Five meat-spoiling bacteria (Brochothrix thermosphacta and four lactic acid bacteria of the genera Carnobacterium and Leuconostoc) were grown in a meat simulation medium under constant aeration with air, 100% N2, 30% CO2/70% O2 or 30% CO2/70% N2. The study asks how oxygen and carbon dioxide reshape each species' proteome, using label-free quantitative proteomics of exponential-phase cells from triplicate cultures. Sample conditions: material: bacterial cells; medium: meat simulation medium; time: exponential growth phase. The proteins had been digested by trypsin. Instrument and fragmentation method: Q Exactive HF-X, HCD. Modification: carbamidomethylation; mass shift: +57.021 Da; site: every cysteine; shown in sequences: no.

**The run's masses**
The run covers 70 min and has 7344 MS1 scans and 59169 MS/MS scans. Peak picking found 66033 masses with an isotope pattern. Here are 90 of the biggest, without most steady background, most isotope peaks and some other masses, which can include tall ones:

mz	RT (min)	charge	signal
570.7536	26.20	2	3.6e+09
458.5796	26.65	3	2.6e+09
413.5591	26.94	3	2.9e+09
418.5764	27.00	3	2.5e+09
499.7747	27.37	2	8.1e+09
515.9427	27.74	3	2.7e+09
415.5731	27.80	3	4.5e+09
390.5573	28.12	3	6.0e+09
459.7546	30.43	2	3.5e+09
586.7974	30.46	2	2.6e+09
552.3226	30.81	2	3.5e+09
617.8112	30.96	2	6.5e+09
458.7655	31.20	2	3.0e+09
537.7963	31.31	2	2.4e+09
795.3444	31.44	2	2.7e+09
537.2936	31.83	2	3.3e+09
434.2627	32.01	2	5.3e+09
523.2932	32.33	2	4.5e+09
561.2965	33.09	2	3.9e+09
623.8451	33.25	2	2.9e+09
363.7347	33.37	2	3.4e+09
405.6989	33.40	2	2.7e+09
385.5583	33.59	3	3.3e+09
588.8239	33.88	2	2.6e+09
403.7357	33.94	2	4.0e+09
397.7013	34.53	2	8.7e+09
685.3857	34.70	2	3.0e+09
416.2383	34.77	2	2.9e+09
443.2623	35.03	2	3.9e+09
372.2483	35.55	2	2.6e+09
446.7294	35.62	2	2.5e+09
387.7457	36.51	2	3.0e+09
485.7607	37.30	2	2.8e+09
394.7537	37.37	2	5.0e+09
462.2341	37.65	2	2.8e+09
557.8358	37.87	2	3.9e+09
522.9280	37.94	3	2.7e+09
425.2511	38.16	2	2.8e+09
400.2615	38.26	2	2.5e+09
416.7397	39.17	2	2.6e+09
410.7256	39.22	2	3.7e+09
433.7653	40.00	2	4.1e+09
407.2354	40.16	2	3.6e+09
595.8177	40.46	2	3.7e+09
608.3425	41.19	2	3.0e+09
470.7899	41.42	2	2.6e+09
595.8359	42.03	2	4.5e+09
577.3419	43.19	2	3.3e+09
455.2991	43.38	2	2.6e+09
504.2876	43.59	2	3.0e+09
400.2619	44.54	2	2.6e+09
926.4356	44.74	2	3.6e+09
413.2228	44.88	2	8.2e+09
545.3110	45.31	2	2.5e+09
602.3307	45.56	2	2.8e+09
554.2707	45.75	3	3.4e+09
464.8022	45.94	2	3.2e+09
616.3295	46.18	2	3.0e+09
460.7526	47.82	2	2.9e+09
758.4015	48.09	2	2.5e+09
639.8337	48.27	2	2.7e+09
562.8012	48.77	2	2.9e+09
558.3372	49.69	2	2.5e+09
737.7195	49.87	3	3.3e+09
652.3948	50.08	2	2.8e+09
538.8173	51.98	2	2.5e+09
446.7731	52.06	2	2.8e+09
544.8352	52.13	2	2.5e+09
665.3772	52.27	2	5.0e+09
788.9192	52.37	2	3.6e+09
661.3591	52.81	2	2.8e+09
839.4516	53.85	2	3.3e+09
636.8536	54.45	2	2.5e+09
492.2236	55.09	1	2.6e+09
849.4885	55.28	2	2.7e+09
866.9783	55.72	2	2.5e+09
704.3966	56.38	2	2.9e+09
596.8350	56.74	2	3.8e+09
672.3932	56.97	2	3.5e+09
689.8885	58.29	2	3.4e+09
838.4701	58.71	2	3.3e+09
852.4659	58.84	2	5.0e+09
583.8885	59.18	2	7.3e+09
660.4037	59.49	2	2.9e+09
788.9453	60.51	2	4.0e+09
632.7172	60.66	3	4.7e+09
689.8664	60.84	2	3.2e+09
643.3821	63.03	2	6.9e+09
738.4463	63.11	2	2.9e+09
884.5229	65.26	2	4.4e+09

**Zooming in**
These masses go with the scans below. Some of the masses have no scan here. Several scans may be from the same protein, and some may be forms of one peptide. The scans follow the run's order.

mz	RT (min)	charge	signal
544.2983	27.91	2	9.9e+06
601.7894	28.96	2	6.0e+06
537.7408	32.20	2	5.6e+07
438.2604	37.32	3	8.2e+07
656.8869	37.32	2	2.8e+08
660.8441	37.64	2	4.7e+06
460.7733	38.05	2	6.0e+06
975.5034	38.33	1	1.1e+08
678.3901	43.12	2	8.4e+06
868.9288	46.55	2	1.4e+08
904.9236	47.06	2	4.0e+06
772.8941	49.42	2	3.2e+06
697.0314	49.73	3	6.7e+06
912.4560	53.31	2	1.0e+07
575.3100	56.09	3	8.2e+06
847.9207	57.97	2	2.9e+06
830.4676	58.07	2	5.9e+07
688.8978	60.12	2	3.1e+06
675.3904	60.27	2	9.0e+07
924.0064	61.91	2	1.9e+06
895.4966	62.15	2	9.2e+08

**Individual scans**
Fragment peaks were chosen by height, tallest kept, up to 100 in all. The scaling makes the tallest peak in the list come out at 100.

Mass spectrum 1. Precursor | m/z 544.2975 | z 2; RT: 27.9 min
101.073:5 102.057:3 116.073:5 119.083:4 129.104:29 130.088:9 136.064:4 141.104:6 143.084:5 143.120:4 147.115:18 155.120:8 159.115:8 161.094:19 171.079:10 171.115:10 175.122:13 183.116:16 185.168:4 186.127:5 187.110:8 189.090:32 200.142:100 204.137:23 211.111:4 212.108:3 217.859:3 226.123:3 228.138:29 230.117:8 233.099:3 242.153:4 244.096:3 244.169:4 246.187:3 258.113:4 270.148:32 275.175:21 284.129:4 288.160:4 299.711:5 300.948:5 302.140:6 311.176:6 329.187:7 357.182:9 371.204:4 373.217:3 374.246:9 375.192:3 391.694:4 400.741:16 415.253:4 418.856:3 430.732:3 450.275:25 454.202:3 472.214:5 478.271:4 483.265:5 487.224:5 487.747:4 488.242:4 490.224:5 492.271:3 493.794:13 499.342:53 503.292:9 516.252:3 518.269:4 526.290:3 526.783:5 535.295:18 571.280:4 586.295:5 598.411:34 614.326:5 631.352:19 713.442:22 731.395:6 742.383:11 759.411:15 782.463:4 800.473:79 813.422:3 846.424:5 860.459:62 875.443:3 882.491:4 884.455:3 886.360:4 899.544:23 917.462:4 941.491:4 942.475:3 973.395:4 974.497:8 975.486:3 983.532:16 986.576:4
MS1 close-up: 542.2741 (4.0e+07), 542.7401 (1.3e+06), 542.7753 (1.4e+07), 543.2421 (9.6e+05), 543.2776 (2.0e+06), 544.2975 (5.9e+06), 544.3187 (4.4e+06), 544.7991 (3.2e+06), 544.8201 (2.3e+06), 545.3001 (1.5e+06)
Top candidate: NLTQQEVAGK - 0.99
What each peak is:
- 147.115: y1 +K
- 204.137: y2 +G
- 275.175: y3 +A
- 374.246: y4 +V
- 503.292: y5 +E
- 631.352: y6 +Q
- 759.411: y7 +Q
- 860.459: y8 +T
- 430.732: y8 2+
- 228.138: b2 +NL
- 329.187: b3 +T
- 813.422: b7
- 884.455: b8 +A
- 941.491: b9 +G
- 129.104: y1-H2O
- 130.088: y1-NH3
- 186.127: y2-H2O
- 187.110: y2-NH3
- 614.326: y6-NH3
- 742.383: y7-NH3
- 371.204: y7-H2O 2+
- 478.271: y9-H2O 2+
- 211.111: b2-NH3
- 311.176: b3-H2O
- 200.142: a2
- 535.295: prec-H2O 2+
- 357.182: int. QEV
- 487.224: int. TQQE
- 101.073: imm. Q
- 102.057: imm. E

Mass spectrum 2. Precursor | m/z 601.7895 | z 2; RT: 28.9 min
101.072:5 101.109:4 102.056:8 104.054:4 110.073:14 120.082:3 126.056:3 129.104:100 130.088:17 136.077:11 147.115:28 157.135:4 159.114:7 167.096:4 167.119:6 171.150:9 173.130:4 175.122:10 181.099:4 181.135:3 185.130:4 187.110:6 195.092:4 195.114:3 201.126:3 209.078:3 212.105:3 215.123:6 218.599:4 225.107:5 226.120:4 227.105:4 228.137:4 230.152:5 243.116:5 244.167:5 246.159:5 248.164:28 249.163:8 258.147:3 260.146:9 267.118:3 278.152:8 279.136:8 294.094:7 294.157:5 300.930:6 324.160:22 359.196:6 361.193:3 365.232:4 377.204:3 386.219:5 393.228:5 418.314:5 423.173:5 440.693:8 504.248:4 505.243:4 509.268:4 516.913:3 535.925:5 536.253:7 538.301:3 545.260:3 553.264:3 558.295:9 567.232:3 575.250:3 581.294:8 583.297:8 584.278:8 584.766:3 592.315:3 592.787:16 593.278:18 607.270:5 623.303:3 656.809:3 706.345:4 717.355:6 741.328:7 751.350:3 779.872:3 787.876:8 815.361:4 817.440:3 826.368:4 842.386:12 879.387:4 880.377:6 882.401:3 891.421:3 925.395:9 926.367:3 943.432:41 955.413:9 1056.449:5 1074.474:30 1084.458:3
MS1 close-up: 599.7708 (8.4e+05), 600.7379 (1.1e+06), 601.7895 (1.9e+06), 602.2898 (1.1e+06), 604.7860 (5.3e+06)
Top candidate: KMTTCGFETK - 0.99
What each peak is:
- 147.115: y1 +K
- 248.164: y2 +T
- 377.204: y3 +E
- 581.294: y5 +GF
- 741.328: y6 +C
- 842.386: y7 +T
- 943.432: y8 +T
- 1074.474: y9 +M
- 260.146: b2 +KM
- 361.193: b3 +T
- 826.368: b7
- 955.413: b8 +E
- 1056.449: b9 +T
- 129.104: y1-H2O
- 130.088: y1-NH3
- 230.152: y2-H2O
- 359.196: y3-H2O
- 243.116: b2-NH3
- 101.109: a1
- 592.787: prec-H2O 2+
- 593.278: prec-NH3 2+
- 102.056: imm. E
- 104.054: imm. M
- 120.082: imm. F

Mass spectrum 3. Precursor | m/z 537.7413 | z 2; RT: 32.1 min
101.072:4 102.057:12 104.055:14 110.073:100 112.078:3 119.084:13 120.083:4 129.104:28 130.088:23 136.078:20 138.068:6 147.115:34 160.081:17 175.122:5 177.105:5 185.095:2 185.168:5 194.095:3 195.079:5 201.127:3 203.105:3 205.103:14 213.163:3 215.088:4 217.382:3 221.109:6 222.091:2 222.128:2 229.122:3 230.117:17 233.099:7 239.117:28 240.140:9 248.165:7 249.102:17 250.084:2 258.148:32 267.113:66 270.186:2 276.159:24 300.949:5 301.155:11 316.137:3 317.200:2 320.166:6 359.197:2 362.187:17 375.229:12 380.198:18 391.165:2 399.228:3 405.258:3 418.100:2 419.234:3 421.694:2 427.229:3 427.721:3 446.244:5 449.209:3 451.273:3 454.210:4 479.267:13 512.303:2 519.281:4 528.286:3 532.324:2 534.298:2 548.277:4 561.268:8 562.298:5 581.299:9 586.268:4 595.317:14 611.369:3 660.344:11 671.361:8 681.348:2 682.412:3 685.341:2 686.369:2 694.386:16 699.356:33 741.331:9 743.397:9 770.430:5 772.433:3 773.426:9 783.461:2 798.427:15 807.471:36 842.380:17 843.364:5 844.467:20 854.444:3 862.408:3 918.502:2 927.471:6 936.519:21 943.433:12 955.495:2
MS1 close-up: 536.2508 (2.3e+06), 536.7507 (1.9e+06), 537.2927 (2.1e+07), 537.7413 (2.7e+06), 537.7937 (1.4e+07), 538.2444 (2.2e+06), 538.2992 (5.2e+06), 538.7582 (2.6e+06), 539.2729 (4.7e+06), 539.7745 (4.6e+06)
Relative to scan 2, this peptide measures about 128.10 Da lighter. Recurring here: scan 2's y1, y2, y5, y6, y7 and y8. Shifted by that mass: scan 2's b3 to 233.099 (b2 here).
Top candidate: MTTCGFETK - 0.99
What each peak is:
- 147.115: y1 +K
- 248.165: y2 +T
- 581.299: y5 +GFE
- 741.331: y6 +C
- 842.380: y7 +T
- 421.694: y7 2+
- 943.433: y8 +T
- 233.099: b2 +MT
- 129.104: y1-H2O
- 130.088: y1-NH3
- 359.197: y3-H2O
- 215.088: b2-H2O
- 316.137: b3-H2O
- 205.103: a2
- 102.057: imm. E
- 104.055: imm. M
- 120.083: imm. F
Another precursor seems to contribute: HEIVGYVEK [z=2] - b2 267.113, y2 276.159, y3 375.229, b3 380.198, b4 479.267, y5 595.317, y6 694.386, b6 699.356, b7 798.427, y7 807.471, b8 927.471, y8 936.519

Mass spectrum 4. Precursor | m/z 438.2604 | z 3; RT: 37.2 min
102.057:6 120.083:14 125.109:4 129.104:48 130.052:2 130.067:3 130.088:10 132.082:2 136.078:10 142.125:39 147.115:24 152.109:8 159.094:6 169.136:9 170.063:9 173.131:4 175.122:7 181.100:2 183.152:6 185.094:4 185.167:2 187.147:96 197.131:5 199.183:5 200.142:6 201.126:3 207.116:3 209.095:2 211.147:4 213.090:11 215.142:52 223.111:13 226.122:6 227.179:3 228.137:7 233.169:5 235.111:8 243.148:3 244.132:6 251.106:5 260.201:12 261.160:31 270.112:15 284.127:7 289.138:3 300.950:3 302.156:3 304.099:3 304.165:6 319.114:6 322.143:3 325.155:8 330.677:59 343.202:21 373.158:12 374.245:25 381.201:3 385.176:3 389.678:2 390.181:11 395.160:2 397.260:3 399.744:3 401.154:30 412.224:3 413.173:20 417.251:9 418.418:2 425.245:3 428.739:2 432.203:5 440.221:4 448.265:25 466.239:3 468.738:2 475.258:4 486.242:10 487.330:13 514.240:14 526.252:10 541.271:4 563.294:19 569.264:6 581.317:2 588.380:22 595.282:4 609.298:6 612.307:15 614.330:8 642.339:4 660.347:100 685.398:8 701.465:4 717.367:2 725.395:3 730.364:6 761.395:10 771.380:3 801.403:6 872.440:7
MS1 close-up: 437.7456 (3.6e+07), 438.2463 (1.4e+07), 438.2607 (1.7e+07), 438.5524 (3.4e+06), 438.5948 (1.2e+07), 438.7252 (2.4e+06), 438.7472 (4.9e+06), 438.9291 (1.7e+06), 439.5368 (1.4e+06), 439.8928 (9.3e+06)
Top candidate: AKPDAEITIINK - 0.99
What each peak is:
- 147.115: y1 +K
- 261.160: y2 +N
- 374.245: y3 +I
- 487.330: y4 +I
- 588.380: y5 +T
- 701.465: y6 +I
- 200.142: b2 +AK
- 412.224: b4 +PD
- 612.307: b6 +AE
- 725.395: b7 +I
- 129.104: y1-H2O
- 130.088: y1-NH3
- 243.148: y2-H2O
- 244.132: y2-NH3
- 466.239: b5-NH3
- 595.282: b6-NH3
- 102.057: imm. E

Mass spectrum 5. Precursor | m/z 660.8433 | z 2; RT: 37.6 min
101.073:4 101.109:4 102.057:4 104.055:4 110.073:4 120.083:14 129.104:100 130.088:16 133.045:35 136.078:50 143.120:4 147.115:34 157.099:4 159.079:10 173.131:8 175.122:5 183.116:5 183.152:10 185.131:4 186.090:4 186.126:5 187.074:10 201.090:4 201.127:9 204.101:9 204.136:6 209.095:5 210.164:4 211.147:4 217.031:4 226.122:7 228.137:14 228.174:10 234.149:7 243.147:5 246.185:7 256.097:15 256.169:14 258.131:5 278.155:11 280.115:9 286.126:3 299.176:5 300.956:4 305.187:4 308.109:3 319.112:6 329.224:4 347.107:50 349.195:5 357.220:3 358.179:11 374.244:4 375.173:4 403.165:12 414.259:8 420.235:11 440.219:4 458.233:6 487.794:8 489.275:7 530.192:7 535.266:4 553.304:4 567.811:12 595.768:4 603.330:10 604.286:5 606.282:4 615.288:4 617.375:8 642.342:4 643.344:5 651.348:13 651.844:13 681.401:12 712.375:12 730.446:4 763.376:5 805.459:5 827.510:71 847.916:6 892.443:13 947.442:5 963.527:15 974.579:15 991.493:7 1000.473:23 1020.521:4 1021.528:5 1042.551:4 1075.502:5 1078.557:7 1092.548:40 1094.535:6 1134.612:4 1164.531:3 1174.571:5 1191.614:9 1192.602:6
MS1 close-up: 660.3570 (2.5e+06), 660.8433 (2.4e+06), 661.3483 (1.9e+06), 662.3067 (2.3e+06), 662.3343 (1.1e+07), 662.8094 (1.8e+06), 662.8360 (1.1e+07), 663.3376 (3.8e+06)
Top candidate: DACFPIKDQVK - 0.99
What each peak is:
- 147.115: y1 +K
- 246.185: y2 +V
- 374.244: y3 +Q
- 489.275: y4 +D
- 617.375: y5 +K
- 827.510: y7 +PI
- 414.259: y7 2+
- 974.579: y8 +F
- 487.794: y8 2+
- 1134.612: y9 +C
- 567.811: y9 2+
- 603.330: y10 2+ +A
- 187.074: b2 +DA
- 347.107: b3 +C
- 947.442: b8
- 1075.502: b9 +Q
- 1174.571: b10 +V
- 129.104: y1-H2O
- 130.088: y1-NH3
- 228.174: y2-H2O
- 357.220: y3-NH3
- 159.079: a2
- 319.112: a3
- 651.844: prec-H2O 2+
- 681.401: int. PIKDQV
- 101.073: imm. Q
- 101.109: imm. K
- 120.083: imm. F
- 133.045: imm. C(cam)

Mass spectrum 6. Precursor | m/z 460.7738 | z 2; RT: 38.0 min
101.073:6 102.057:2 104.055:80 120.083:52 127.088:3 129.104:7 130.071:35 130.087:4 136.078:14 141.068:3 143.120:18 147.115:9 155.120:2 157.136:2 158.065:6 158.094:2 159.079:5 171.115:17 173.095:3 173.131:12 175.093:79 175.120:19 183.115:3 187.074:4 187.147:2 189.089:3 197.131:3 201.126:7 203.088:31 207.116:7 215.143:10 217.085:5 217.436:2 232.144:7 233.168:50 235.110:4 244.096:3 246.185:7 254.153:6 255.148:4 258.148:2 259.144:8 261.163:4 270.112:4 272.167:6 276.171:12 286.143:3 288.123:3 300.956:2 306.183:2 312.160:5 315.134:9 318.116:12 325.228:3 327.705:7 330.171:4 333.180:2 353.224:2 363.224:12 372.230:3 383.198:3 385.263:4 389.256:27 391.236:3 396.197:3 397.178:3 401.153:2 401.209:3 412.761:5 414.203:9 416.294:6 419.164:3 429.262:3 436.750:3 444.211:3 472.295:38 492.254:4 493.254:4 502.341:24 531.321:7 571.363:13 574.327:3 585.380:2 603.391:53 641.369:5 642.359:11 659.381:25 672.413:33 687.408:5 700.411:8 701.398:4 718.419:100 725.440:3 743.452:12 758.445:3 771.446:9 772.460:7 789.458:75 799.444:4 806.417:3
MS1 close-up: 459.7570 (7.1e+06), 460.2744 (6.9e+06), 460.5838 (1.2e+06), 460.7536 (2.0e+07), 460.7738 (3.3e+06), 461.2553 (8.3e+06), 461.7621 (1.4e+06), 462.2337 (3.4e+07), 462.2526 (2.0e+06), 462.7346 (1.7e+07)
Top candidate: FIQDAVVK picked at isotope +1 - 0.90
What each peak is:
- 147.115: y1 +K
- 246.185: y2 +V
- 416.294: y4 +AV
- 531.321: y5 +D
- 659.381: y6 +Q
- 772.460: y7 +I
- 261.163: b2 +FI
- 129.104: y1-H2O
- 130.087: y1-NH3
- 641.369: y6-H2O
- 642.359: y6-NH3
- 233.168: a2
- 101.073: imm. Q
- 120.083: imm. F

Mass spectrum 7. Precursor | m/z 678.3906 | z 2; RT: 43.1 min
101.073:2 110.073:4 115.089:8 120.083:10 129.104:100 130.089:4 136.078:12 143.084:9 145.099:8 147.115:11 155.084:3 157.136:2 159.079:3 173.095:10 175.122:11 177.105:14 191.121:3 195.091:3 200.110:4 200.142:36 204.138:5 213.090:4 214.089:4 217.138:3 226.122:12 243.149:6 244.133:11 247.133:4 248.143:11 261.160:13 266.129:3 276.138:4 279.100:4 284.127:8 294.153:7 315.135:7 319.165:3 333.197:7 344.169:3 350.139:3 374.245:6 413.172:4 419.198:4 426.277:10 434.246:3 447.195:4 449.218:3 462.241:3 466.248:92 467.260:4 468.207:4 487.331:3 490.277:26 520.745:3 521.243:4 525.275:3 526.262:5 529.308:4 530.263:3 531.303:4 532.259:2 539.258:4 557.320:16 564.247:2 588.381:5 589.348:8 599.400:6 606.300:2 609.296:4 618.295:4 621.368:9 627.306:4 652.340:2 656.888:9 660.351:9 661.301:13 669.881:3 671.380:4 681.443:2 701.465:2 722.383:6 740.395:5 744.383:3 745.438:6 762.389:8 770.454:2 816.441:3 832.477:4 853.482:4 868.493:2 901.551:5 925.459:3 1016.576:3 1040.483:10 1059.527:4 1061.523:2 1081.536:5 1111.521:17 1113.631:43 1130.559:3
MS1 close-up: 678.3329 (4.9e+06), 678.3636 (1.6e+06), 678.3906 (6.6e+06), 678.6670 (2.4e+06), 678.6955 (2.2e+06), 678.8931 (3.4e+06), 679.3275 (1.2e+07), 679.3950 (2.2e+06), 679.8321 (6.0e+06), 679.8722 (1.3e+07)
Compared with scan 4, the neutral mass is about 43.01 Da heavier. Recurring here: that scan's y1, y2, y3, y4, y5 and y6. Moved by the same mass: that scan's b2 to 243.149.
Top candidate: (carb)-AKPDAEITIINK - 0.85; something else - 0.15
What each peak is:
- 147.115: y1 +K
- 261.160: y2 +N
- 374.245: y3 +I
- 487.331: y4 +I
- 588.381: y5 +T
- 701.465: y6 +I
- 901.551: y8 +AE
- 1016.576: y9 +D
- 1113.631: y10 +P
- 557.320: y10 2+
- 621.368: y11 2+ +K
- 243.149: b2 +(carb)-AK
- 129.104: y1-H2O
- 130.089: y1-NH3
- 244.133: y2-NH3
- 226.122: b2-NH3
- 669.881: prec-NH3 2+

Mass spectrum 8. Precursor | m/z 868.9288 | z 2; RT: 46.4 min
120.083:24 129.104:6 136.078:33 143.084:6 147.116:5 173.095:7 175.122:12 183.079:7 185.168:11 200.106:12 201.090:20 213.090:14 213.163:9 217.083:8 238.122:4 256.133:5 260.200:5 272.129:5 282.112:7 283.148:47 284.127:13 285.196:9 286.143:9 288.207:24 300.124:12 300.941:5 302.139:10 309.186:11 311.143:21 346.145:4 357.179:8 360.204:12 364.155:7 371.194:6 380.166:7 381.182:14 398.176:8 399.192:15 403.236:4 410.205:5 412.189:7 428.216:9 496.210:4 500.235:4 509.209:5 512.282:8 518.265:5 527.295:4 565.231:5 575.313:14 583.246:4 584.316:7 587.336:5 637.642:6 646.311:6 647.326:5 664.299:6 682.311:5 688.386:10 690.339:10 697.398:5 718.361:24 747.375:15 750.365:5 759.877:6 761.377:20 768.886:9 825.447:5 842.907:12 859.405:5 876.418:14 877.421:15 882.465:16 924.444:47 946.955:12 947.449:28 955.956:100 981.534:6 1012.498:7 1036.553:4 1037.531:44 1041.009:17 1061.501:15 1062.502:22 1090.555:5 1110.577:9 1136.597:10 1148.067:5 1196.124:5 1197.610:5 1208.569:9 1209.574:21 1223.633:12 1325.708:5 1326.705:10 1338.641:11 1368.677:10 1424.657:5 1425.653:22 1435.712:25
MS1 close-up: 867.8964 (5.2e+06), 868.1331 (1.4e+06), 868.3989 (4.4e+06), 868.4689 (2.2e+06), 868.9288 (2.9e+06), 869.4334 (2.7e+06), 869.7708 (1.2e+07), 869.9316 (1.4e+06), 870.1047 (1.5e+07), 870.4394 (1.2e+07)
Top candidate: EATPDSVIYADGEELK - 0.99
What each peak is:
- 147.116: y1 +K
- 260.200: y2 +L
- 575.313: y5 +GEE
- 690.339: y6 +D
- 761.377: y7 +A
- 924.444: y8 +Y
- 1037.531: y9 +I
- 1136.597: y10 +V
- 1223.633: y11 +S
- 1435.712: y13 +PD
- 718.361: y13 2+
- 768.886: y14 2+ +T
- 201.090: b2 +EA
- 302.139: b3 +T
- 399.192: b4 +P
- 129.104: y1-H2O
- 759.877: y14-H2O 2+
- 183.079: b2-H2O
- 284.127: b3-H2O
- 381.182: b4-H2O
- 496.210: b5-H2O
- 583.246: b6-H2O
- 682.311: b7-H2O
- 173.095: a2
- 371.194: a4
- 282.112: int. PDS-H2O
- 300.124: int. PDS
- 512.282: int. PDSVI
- 136.078: imm. Y
Another precursor seems to contribute: AAGLDVGLPEGQMGNSEVGHTNIGAGR [z=3] - b2 143.084, y1 175.122, b3 200.106, y4 360.204, b7 584.316, y6 587.336, y7 688.386, b8 697.398, y8 825.447, y9 882.465, y10 981.534, y11 1110.577, y12 1197.610, y14 1368.677

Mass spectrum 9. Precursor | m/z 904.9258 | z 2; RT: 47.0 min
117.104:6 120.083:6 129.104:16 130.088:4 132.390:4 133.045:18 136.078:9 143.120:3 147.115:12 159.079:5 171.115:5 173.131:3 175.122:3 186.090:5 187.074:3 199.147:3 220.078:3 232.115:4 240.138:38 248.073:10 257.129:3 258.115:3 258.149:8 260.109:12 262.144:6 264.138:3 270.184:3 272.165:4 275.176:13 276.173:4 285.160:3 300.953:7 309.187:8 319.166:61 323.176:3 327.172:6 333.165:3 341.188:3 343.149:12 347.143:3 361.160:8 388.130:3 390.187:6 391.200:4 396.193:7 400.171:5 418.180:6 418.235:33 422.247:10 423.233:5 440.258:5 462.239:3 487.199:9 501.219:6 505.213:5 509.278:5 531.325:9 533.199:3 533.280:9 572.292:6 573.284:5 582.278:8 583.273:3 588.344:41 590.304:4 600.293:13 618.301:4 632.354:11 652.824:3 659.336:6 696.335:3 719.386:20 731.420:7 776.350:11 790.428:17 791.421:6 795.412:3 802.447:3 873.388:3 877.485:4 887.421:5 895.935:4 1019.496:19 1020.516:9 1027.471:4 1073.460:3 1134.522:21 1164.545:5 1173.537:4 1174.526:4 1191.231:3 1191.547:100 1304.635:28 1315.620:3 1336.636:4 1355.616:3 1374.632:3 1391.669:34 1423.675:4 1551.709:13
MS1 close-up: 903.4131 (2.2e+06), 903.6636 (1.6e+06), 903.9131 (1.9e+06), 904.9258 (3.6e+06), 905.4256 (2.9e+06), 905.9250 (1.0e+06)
Top candidate: GTVCSLGDNDAMGLVGDK - 0.99
What each peak is:
- 147.115: y1 +K
- 262.144: y2 +D
- 319.166: y3 +G
- 418.235: y4 +V
- 531.325: y5 +L
- 588.344: y6 +G
- 719.386: y7 +M
- 790.428: y8 +A
- 1019.496: y10 +ND
- 1134.522: y11 +D
- 1191.547: y12 +G
- 1304.635: y13 +L
- 652.824: y13 2+
- 1391.669: y14 +S
- 696.335: y14 2+
- 1551.709: y15 +C
- 776.350: y15 2+
- 159.079: b2 +GT
- 258.149: b3 +V
- 418.180: b4 +C
- 505.213: b5 +S
- 618.301: b6 +L
- 129.104: y1-H2O
- 130.088: y1-NH3
- 1173.537: y12-H2O
- 1174.526: y12-NH3
- 1374.632: y14-NH3
- 240.138: b3-H2O
- 400.171: b4-H2O
- 487.199: b5-H2O
- 600.293: b6-H2O
- 390.187: a4
- 590.304: a6
- 143.120: int. LG-CO
- 171.115: int. LG
- 187.074: int. DA
- 220.078: int. CS-CO
- 232.115: int. VC-CO
- 248.073: int. CS
- 260.109: int. VC
- 270.184: int. GLV
- 343.149: int. TVC-H2O
- 347.143: int. VCS
- 361.160: int. TVC
- 133.045: imm. C(cam)

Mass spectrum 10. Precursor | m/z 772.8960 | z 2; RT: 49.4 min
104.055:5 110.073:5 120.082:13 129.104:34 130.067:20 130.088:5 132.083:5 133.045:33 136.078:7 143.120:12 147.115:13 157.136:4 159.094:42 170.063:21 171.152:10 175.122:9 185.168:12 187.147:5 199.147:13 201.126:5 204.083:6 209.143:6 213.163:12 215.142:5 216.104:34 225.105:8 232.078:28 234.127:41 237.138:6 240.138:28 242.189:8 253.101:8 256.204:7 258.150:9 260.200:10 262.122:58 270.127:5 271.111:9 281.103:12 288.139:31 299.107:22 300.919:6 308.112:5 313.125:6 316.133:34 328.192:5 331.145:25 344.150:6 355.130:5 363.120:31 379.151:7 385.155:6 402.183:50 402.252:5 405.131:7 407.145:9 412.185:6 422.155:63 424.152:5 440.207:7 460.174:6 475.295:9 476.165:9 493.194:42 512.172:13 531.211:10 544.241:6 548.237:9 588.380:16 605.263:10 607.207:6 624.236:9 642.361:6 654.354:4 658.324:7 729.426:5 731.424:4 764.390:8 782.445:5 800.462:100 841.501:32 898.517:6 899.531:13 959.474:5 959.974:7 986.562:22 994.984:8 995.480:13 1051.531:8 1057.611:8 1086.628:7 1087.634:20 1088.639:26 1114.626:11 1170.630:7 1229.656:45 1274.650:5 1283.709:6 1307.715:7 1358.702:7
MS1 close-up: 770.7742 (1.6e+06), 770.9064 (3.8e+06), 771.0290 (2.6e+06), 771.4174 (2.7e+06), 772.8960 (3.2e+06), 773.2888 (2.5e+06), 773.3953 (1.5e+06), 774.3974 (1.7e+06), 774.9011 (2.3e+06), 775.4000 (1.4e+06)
Top candidate: WEN(deam)GASVPDINTLK - 0.90
What each peak is:
- 147.115: y1 +K
- 260.200: y2 +L
- 475.295: y4 +NT
- 588.380: y5 +I
- 800.462: y7 +PD
- 899.531: y8 +V
- 986.562: y9 +S
- 1057.611: y10 +A
- 1114.626: y11 +G
- 1229.656: y12 +N(deam)
- 1358.702: y13 +E
- 316.133: b2 +WE
- 129.104: y1-H2O
- 130.088: y1-NH3
- 242.189: y2-H2O
- 782.445: y7-H2O
- 288.139: a2
- 240.138: int. ASV-H2O
- 258.150: int. ASV
- 654.354: int. PDINTL
- 159.094: imm. W

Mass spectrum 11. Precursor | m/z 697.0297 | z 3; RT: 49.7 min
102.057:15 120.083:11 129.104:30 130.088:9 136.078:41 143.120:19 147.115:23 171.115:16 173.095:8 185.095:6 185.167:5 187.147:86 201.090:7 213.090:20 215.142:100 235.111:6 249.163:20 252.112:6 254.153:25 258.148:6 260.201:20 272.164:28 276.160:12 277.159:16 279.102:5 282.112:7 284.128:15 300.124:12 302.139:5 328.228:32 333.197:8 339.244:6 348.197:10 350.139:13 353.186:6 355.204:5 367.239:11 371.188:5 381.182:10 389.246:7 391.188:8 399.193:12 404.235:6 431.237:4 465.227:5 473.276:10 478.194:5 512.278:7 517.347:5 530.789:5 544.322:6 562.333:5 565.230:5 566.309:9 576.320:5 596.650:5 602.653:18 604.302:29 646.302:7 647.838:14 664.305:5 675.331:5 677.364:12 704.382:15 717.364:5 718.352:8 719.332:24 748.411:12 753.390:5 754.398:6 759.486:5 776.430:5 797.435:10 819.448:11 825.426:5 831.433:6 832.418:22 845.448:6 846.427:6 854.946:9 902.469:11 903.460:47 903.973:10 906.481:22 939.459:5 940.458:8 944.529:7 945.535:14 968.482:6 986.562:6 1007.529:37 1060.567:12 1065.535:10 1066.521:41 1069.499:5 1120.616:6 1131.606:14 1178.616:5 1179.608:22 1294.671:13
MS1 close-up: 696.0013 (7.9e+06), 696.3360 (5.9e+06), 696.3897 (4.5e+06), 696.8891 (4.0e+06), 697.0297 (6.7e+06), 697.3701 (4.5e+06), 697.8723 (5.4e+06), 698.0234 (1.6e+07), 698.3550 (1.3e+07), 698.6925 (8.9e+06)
Against scan 8, this peptide measures about 352.22 Da heavier. Shared peaks include scan 8's b2, y1 and y2.
Top candidate: EAT(-h2o)PDSVIYADGEELKEIK - 0.65; EATPD(-h2o)SVIYADGEELKEIK - 0.15; something else - 0.20
What each peak is (best match):
- 147.115: y1 +K
- 260.201: y2 +I
- 389.246: y3 +E
- 517.347: y4 +K
- 945.535: y8
- 473.276: y8 2+
- 1060.567: y9 +D
- 530.789: y9 2+
- 1131.606: y10 +A
- 566.309: y10 2+
- 1294.671: y11 +Y
- 647.838: y11 2+
- 704.382: y12 2+ +I
- 797.435: y14 2+ +SV
- 854.946: y15 2+ +D
- 602.653: y16 3+ +P
- 201.090: b2 +EA
- 284.128: b3 +T(-h2o)
- 381.182: b4 +P
- 129.104: y1-H2O
- 130.088: y1-NH3
- 846.427: y15-NH3 2+
- 565.230: b6-H2O
- 664.305: b7-H2O
- 940.458: b9-H2O
- 102.057: a1
- 173.095: a2
- 353.186: a4
- 282.112: int. PDS-H2O
- 300.124: int. PDS
- 302.139: int. DSV
- 348.197: int. IYA
- 350.139: int. YAD
- 399.193: int. PDSV
- 512.278: int. PDSVI
- 136.078: imm. Y

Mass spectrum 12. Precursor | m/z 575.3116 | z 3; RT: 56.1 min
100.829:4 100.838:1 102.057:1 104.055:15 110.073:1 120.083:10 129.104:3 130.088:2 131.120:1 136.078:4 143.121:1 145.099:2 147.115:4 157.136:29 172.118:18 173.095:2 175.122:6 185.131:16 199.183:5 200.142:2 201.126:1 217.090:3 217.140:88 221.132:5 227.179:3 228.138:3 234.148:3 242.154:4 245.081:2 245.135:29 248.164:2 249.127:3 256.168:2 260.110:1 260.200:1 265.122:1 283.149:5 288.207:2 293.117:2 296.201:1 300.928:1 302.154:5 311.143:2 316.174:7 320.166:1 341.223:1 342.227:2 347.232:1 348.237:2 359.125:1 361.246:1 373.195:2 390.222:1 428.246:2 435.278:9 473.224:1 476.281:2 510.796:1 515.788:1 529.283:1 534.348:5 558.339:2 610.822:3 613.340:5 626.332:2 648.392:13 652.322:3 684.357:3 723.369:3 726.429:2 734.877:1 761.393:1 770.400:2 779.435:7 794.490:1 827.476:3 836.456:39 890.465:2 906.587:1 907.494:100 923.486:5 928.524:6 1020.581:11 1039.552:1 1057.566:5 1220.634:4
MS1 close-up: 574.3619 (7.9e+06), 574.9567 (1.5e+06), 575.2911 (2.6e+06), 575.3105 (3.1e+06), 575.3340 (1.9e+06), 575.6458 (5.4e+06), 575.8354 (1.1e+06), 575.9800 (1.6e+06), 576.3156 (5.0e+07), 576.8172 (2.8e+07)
Top candidate: ALATFYETTIHDLTK - 0.99
What each peak is:
- 147.115: y1 +K
- 248.164: y2 +T
- 361.246: y3 +L
- 476.281: y4 +D
- 613.340: y5 +H
- 726.429: y6 +I
- 827.476: y7 +T
- 928.524: y8 +T
- 1057.566: y9 +E
- 529.283: y9 2+
- 1220.634: y10 +Y
- 610.822: y10 2+
- 684.357: y11 2+ +F
- 734.877: y12 2+ +T
- 770.400: y13 2+ +A
- 185.131: b2 +AL
- 256.168: b3 +A
- 129.104: y1-H2O
- 130.088: y1-NH3
- 1039.552: y9-H2O
- 761.393: y13-H2O 2+
- 157.136: a2
- 302.154: int. ATF-H2O
- 320.166: int. ATF
- 102.057: imm. E
- 110.073: imm. H
- 120.083: imm. F
- 136.078: imm. Y

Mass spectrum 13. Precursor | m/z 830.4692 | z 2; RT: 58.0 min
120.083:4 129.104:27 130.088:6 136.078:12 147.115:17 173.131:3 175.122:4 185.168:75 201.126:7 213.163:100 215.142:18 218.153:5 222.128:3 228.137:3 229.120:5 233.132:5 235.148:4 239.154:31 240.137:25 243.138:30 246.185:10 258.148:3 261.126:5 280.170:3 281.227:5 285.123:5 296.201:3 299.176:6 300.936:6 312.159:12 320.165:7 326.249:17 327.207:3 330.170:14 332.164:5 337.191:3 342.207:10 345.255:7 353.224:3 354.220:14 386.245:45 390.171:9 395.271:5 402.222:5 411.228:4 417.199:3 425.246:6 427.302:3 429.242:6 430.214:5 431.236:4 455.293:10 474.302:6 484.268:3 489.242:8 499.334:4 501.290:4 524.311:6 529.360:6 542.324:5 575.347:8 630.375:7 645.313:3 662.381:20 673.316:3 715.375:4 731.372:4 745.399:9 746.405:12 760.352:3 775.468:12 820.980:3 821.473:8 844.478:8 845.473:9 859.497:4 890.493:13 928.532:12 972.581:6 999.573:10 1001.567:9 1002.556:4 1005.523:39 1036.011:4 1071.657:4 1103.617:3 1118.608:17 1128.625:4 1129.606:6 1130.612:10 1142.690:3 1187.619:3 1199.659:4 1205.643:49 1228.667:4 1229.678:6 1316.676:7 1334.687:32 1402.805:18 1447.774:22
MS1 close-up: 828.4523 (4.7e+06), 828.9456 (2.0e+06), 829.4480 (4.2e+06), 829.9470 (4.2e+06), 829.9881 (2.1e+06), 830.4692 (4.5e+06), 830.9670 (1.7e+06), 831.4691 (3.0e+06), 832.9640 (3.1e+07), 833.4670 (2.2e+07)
Top candidate: LVIESLDDLSTEVVK - 0.99
What each peak is:
- 147.115: y1 +K
- 246.185: y2 +V
- 345.255: y3 +V
- 474.302: y4 +E
- 575.347: y5 +T
- 662.381: y6 +S
- 775.468: y7 +L
- 890.493: y8 +D
- 1005.523: y9 +D
- 1118.608: y10 +L
- 1205.643: y11 +S
- 1334.687: y12 +E
- 1447.774: y13 +I
- 213.163: b2 +LV
- 326.249: b3 +I
- 455.293: b4 +E
- 542.324: b5 +S
- 129.104: y1-H2O
- 130.088: y1-NH3
- 1316.676: y12-H2O
- 524.311: b5-H2O
- 185.168: a2
- 173.131: int. SL-CO
- 201.126: int. SL
- 215.142: int. IE-CO
- 229.120: int. LD
- 243.138: int. IE
- 312.159: int. IES-H2O
- 330.170: int. IES
- 342.207: int. VIE
- 429.242: int. VIES

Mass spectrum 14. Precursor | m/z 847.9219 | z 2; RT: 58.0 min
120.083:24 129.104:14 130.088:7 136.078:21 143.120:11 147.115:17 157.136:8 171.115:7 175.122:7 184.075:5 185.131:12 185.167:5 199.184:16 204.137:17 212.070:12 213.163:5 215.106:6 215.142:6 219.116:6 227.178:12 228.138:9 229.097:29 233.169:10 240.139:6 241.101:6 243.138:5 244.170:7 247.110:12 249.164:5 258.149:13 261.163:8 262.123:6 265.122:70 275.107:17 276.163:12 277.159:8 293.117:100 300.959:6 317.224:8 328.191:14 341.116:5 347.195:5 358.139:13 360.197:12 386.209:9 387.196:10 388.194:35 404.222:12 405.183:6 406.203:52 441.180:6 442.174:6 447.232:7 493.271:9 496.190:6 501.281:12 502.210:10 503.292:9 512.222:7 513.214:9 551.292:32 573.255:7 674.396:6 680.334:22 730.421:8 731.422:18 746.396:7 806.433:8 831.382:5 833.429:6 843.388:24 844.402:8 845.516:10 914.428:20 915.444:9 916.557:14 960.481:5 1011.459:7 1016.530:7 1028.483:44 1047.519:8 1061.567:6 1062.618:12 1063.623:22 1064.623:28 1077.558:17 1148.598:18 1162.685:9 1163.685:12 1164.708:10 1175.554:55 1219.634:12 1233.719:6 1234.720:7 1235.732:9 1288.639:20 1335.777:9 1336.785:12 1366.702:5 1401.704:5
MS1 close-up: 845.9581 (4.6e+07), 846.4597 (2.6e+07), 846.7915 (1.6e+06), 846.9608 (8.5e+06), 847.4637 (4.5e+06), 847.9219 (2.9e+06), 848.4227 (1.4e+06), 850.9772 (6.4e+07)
Top candidate: EYLLFNAYEFQEK picked at isotope +1 - 0.99
What each peak is:
- 147.115: y1 +K
- 404.222: y3 +QE
- 551.292: y4 +F
- 680.334: y5 +E
- 1028.483: y8 +NAY
- 1175.554: y9 +F
- 1288.639: y10 +L
- 293.117: b2 +EY
- 406.203: b3 +L
- 129.104: y1-H2O
- 130.088: y1-NH3
- 258.149: y2-H2O
- 386.209: y3-H2O
- 387.196: y3-NH3
- 1011.459: y8-NH3
- 275.107: b2-H2O
- 388.194: b3-H2O
- 501.281: b4-H2O
- 833.429: b7-H2O
- 265.122: a2
- 199.184: int. LL-CO
- 227.178: int. LL
- 233.169: int. LF-CO
- 249.164: int. YL-CO
- 261.163: int. LF
- 262.123: int. FN
- 277.159: int. YL
- 405.183: int. EFQ
- 120.083: imm. F
- 136.078: imm. Y

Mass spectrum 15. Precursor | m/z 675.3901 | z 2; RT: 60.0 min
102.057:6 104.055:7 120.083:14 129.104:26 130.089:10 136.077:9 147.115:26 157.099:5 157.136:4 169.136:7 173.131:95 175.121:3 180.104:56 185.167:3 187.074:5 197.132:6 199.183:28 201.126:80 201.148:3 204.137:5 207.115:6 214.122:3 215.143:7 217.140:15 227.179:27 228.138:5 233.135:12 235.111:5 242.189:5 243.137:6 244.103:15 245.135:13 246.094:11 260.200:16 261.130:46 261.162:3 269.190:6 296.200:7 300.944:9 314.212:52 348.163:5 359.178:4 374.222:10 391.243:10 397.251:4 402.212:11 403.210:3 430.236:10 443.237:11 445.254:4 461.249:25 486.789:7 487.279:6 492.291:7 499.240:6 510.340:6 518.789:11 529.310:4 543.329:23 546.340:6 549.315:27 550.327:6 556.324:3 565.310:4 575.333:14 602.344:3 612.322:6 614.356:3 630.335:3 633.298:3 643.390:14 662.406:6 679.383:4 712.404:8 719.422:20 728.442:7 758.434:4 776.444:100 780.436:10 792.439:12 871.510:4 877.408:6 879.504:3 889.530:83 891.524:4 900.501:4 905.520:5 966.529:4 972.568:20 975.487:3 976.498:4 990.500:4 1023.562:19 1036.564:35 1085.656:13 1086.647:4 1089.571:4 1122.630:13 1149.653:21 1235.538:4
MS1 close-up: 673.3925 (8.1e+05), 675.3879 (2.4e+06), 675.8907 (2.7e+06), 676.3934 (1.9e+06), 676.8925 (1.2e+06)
Top candidate: SILM(ox)LGGIGTMLK - 0.99
What each peak is:
- 147.115: y1 +K
- 260.200: y2 +L
- 391.243: y3 +M
- 492.291: y4 +T
- 549.315: y5 +G
- 662.406: y6 +I
- 719.422: y7 +G
- 776.444: y8 +G
- 889.530: y9 +L
- 1036.564: y10 +M(ox)
- 518.789: y10 2+
- 1149.653: y11 +L
- 575.333: y11 2+
- 201.126: b2 +SI
- 314.212: b3 +L
- 461.249: b4 +M(ox)
- 129.104: y1-H2O
- 130.089: y1-NH3
- 242.189: y2-H2O
- 758.434: y8-H2O
- 972.568: y10-CH4SO
- 486.789: y10-CH4SO 2+
- 1085.656: y11-CH4SO
- 543.329: y11-CH4SO 2+
- 296.200: b3-H2O
- 397.251: b4-CH4SO
- 443.237: b4-H2O
- 556.324: b5-H2O
- 173.131: a2
- 643.390: prec-CH4SO 2+
- 199.183: int. IL-CO
- 217.140: int. ML-CO
- 227.179: int. IL
- 228.138: int. LGG
- 233.135: int. LM(ox)-CO
- 245.135: int. ML
- 261.130: int. LM(ox)
- 104.055: imm. M

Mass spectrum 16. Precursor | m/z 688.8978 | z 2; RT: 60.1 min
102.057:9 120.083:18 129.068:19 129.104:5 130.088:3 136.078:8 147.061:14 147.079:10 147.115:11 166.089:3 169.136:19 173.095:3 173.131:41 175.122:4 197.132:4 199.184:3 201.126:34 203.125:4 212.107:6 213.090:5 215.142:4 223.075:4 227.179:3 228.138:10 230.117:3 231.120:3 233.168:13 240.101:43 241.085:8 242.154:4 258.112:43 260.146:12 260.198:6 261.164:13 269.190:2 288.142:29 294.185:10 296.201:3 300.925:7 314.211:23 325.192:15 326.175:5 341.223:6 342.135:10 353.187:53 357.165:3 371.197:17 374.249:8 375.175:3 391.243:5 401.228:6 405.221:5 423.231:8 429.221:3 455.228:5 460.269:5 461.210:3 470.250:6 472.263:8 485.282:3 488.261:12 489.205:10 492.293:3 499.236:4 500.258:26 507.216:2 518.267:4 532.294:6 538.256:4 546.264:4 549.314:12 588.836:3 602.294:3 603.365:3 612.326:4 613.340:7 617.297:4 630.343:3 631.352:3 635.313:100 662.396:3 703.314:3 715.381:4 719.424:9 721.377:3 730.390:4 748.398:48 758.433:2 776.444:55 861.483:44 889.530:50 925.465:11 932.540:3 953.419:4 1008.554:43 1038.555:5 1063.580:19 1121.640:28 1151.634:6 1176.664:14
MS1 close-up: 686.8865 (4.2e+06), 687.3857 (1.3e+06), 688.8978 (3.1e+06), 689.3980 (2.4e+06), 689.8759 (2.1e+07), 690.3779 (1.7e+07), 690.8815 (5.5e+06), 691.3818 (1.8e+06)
Top candidate: none found

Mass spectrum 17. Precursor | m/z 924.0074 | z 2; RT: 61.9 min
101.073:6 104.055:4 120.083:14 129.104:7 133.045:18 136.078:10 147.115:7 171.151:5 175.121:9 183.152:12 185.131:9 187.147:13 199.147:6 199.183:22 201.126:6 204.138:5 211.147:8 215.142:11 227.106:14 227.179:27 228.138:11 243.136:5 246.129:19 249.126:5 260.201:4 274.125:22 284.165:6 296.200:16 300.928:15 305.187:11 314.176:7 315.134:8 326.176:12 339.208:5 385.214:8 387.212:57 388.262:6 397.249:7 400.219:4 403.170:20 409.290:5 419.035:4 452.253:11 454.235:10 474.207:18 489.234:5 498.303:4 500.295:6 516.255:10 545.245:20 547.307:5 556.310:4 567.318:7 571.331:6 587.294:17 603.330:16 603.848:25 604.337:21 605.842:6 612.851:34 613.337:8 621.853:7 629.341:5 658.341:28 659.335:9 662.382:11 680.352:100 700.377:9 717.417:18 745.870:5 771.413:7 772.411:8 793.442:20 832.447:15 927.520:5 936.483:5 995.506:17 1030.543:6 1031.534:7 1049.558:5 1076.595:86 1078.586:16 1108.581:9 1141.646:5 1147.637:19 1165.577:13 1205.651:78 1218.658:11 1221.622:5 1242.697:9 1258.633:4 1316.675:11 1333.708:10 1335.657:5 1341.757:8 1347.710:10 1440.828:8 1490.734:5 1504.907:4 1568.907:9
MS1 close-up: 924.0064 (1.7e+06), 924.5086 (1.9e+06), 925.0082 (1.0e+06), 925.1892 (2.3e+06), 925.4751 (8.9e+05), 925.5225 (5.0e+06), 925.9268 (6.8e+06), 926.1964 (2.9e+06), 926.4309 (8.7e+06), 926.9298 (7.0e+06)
Top candidate: unknown

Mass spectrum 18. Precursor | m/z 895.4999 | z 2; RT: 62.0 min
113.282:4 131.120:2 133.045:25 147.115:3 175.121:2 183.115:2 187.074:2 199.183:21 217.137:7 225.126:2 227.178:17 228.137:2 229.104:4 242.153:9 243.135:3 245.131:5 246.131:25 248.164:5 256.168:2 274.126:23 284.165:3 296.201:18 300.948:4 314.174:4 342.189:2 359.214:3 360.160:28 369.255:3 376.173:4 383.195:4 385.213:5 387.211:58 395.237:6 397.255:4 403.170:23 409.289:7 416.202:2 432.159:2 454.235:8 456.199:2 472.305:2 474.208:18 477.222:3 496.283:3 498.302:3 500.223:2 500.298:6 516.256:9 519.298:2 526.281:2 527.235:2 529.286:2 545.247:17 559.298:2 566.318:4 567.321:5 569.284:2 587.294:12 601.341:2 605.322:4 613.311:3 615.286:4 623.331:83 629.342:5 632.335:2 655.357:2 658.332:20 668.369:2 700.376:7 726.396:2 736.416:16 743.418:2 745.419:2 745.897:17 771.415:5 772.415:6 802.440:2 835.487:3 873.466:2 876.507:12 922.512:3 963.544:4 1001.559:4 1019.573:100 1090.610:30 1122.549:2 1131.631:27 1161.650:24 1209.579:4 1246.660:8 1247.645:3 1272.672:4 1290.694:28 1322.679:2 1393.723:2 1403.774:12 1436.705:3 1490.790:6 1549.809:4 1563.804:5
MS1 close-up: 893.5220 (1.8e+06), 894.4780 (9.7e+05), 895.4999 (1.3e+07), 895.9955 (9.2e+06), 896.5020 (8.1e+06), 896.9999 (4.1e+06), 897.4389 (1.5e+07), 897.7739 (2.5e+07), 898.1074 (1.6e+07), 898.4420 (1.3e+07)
Top candidate: IICIEAAPSVLPMFTK - 0.99
What each peak is:
- 147.115: y1 +K
- 248.164: y2 +T
- 395.237: y3 +F
- 526.281: y4 +M
- 623.331: y5 +P
- 736.416: y6 +L
- 835.487: y7 +V
- 922.512: y8 +S
- 1019.573: y9 +P
- 1090.610: y10 +A
- 1161.650: y11 +A
- 1290.694: y12 +E
- 1403.774: y13 +I
- 1563.804: y14 +C
- 227.178: b2 +II
- 387.211: b3 +C
- 500.298: b4 +I
- 629.342: b5 +E
- 700.376: b6 +A
- 771.415: b7 +A
- 605.322: y5-H2O
- 1001.559: y9-H2O
- 1272.672: y12-H2O
- 199.183: a2
- 359.214: a3
- 472.305: a4
- 743.418: a7
- 225.126: int. IE-H2O
- 229.104: int. PM
- 243.135: int. IE
- 246.131: int. IC-CO
- 274.126: int. IC
- 284.165: int. PSV
- 314.174: int. IEA
- 342.189: int. LPM
- 376.173: int. PMF
- 385.213: int. IEAA
- 403.170: int. CIE
- 474.208: int. CIEA
- 477.222: int. PMFT
- 516.256: int. ICIE
- 133.045: imm. C(cam)

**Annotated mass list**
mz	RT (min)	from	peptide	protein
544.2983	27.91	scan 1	NLTQQEVAGK	HTH-type transcriptional regulator Xre (A0A1D2KM75)
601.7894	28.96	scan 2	KMTTCGFETK	Uncharacterized protein (A0A2X0QXV9)
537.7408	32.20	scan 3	MTTCGFETK	Uncharacterized protein (A0A2X0QXV9)
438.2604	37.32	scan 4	AKPDAEITIINK	Putative NAD-disulfide oxidoreductase (A0A2X0S4Y5)
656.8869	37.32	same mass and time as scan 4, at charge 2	AKPDAEITIINK	Putative NAD-disulfide oxidoreductase (A0A2X0S4Y5)
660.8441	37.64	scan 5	DACFPIKDQVK	Putative NAD-disulfide oxidoreductase (A0A2X0S4Y5)
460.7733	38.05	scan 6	FIQDAVVK picked at isotope +1	Putative NAD-disulfide oxidoreductase (A0A2X0S4Y5)
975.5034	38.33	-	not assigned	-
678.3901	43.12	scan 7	(carb)-AKPDAEITIINK	Putative NAD-disulfide oxidoreductase (A0A2X0S4Y5)
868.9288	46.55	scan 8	EATPDSVIYADGEELK	Putative NAD-disulfide oxidoreductase (A0A2X0S4Y5)
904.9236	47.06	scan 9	GTVCSLGDNDAMGLVGDK	Putative NAD-disulfide oxidoreductase (A0A2X0S4Y5)
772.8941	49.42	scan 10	WEN(deam)GASVPDINTLK	HTH-type transcriptional regulator Xre (A0A1D2KM75)
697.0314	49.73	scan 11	EAT(-h2o)PDSVIYADGEELKEIK (site uncertain)	Putative NAD-disulfide oxidoreductase (A0A2X0S4Y5)
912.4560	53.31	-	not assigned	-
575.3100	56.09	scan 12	ALATFYETTIHDLTK	HTH-type transcriptional regulator Xre (A0A1D2KM75)
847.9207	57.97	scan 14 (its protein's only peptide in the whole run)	EYLLFNAYEFQEK picked at isotope +1	Uncharacterized protein (A0A1D2LF27) (rests on one peptide)
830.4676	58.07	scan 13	LVIESLDDLSTEVVK	Uncharacterized protein (A0A2X0QXV9)
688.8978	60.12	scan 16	not assigned	-
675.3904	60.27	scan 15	SILM(ox)LGGIGTMLK	Putative NAD-disulfide oxidoreductase (A0A2X0S4Y5)
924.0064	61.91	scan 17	not assigned	-
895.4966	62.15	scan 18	IICIEAAPSVLPMFTK	Putative NAD-disulfide oxidoreductase (A0A2X0S4Y5)

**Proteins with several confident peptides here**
- Scans 1, 10 and 12: 3 peptides of HTH-type transcriptional regulator Xre (BTBSAS_50015, A0A1D2KM75). These scans cover residues 14-23 and 34-62 of its 62 residues.
- Scans 2, 3 and 13: 3 peptides of Uncharacterized protein (BTBSAS_40052, A0A2X0QXV9). These scans cover residues 31-40 and 76-90 of its 96 residues.
- Scans 4, 5, 6, 7, 8, 9, 11, 15 and 18: 8 peptides of Putative NAD-disulfide oxidoreductase (BTBSAS_220014, A0A2X0S4Y5). These scans cover residues 25-36, 58-68, 73-80, 191-206, 231-249, 345-362 and 380-392 of its 400 residues.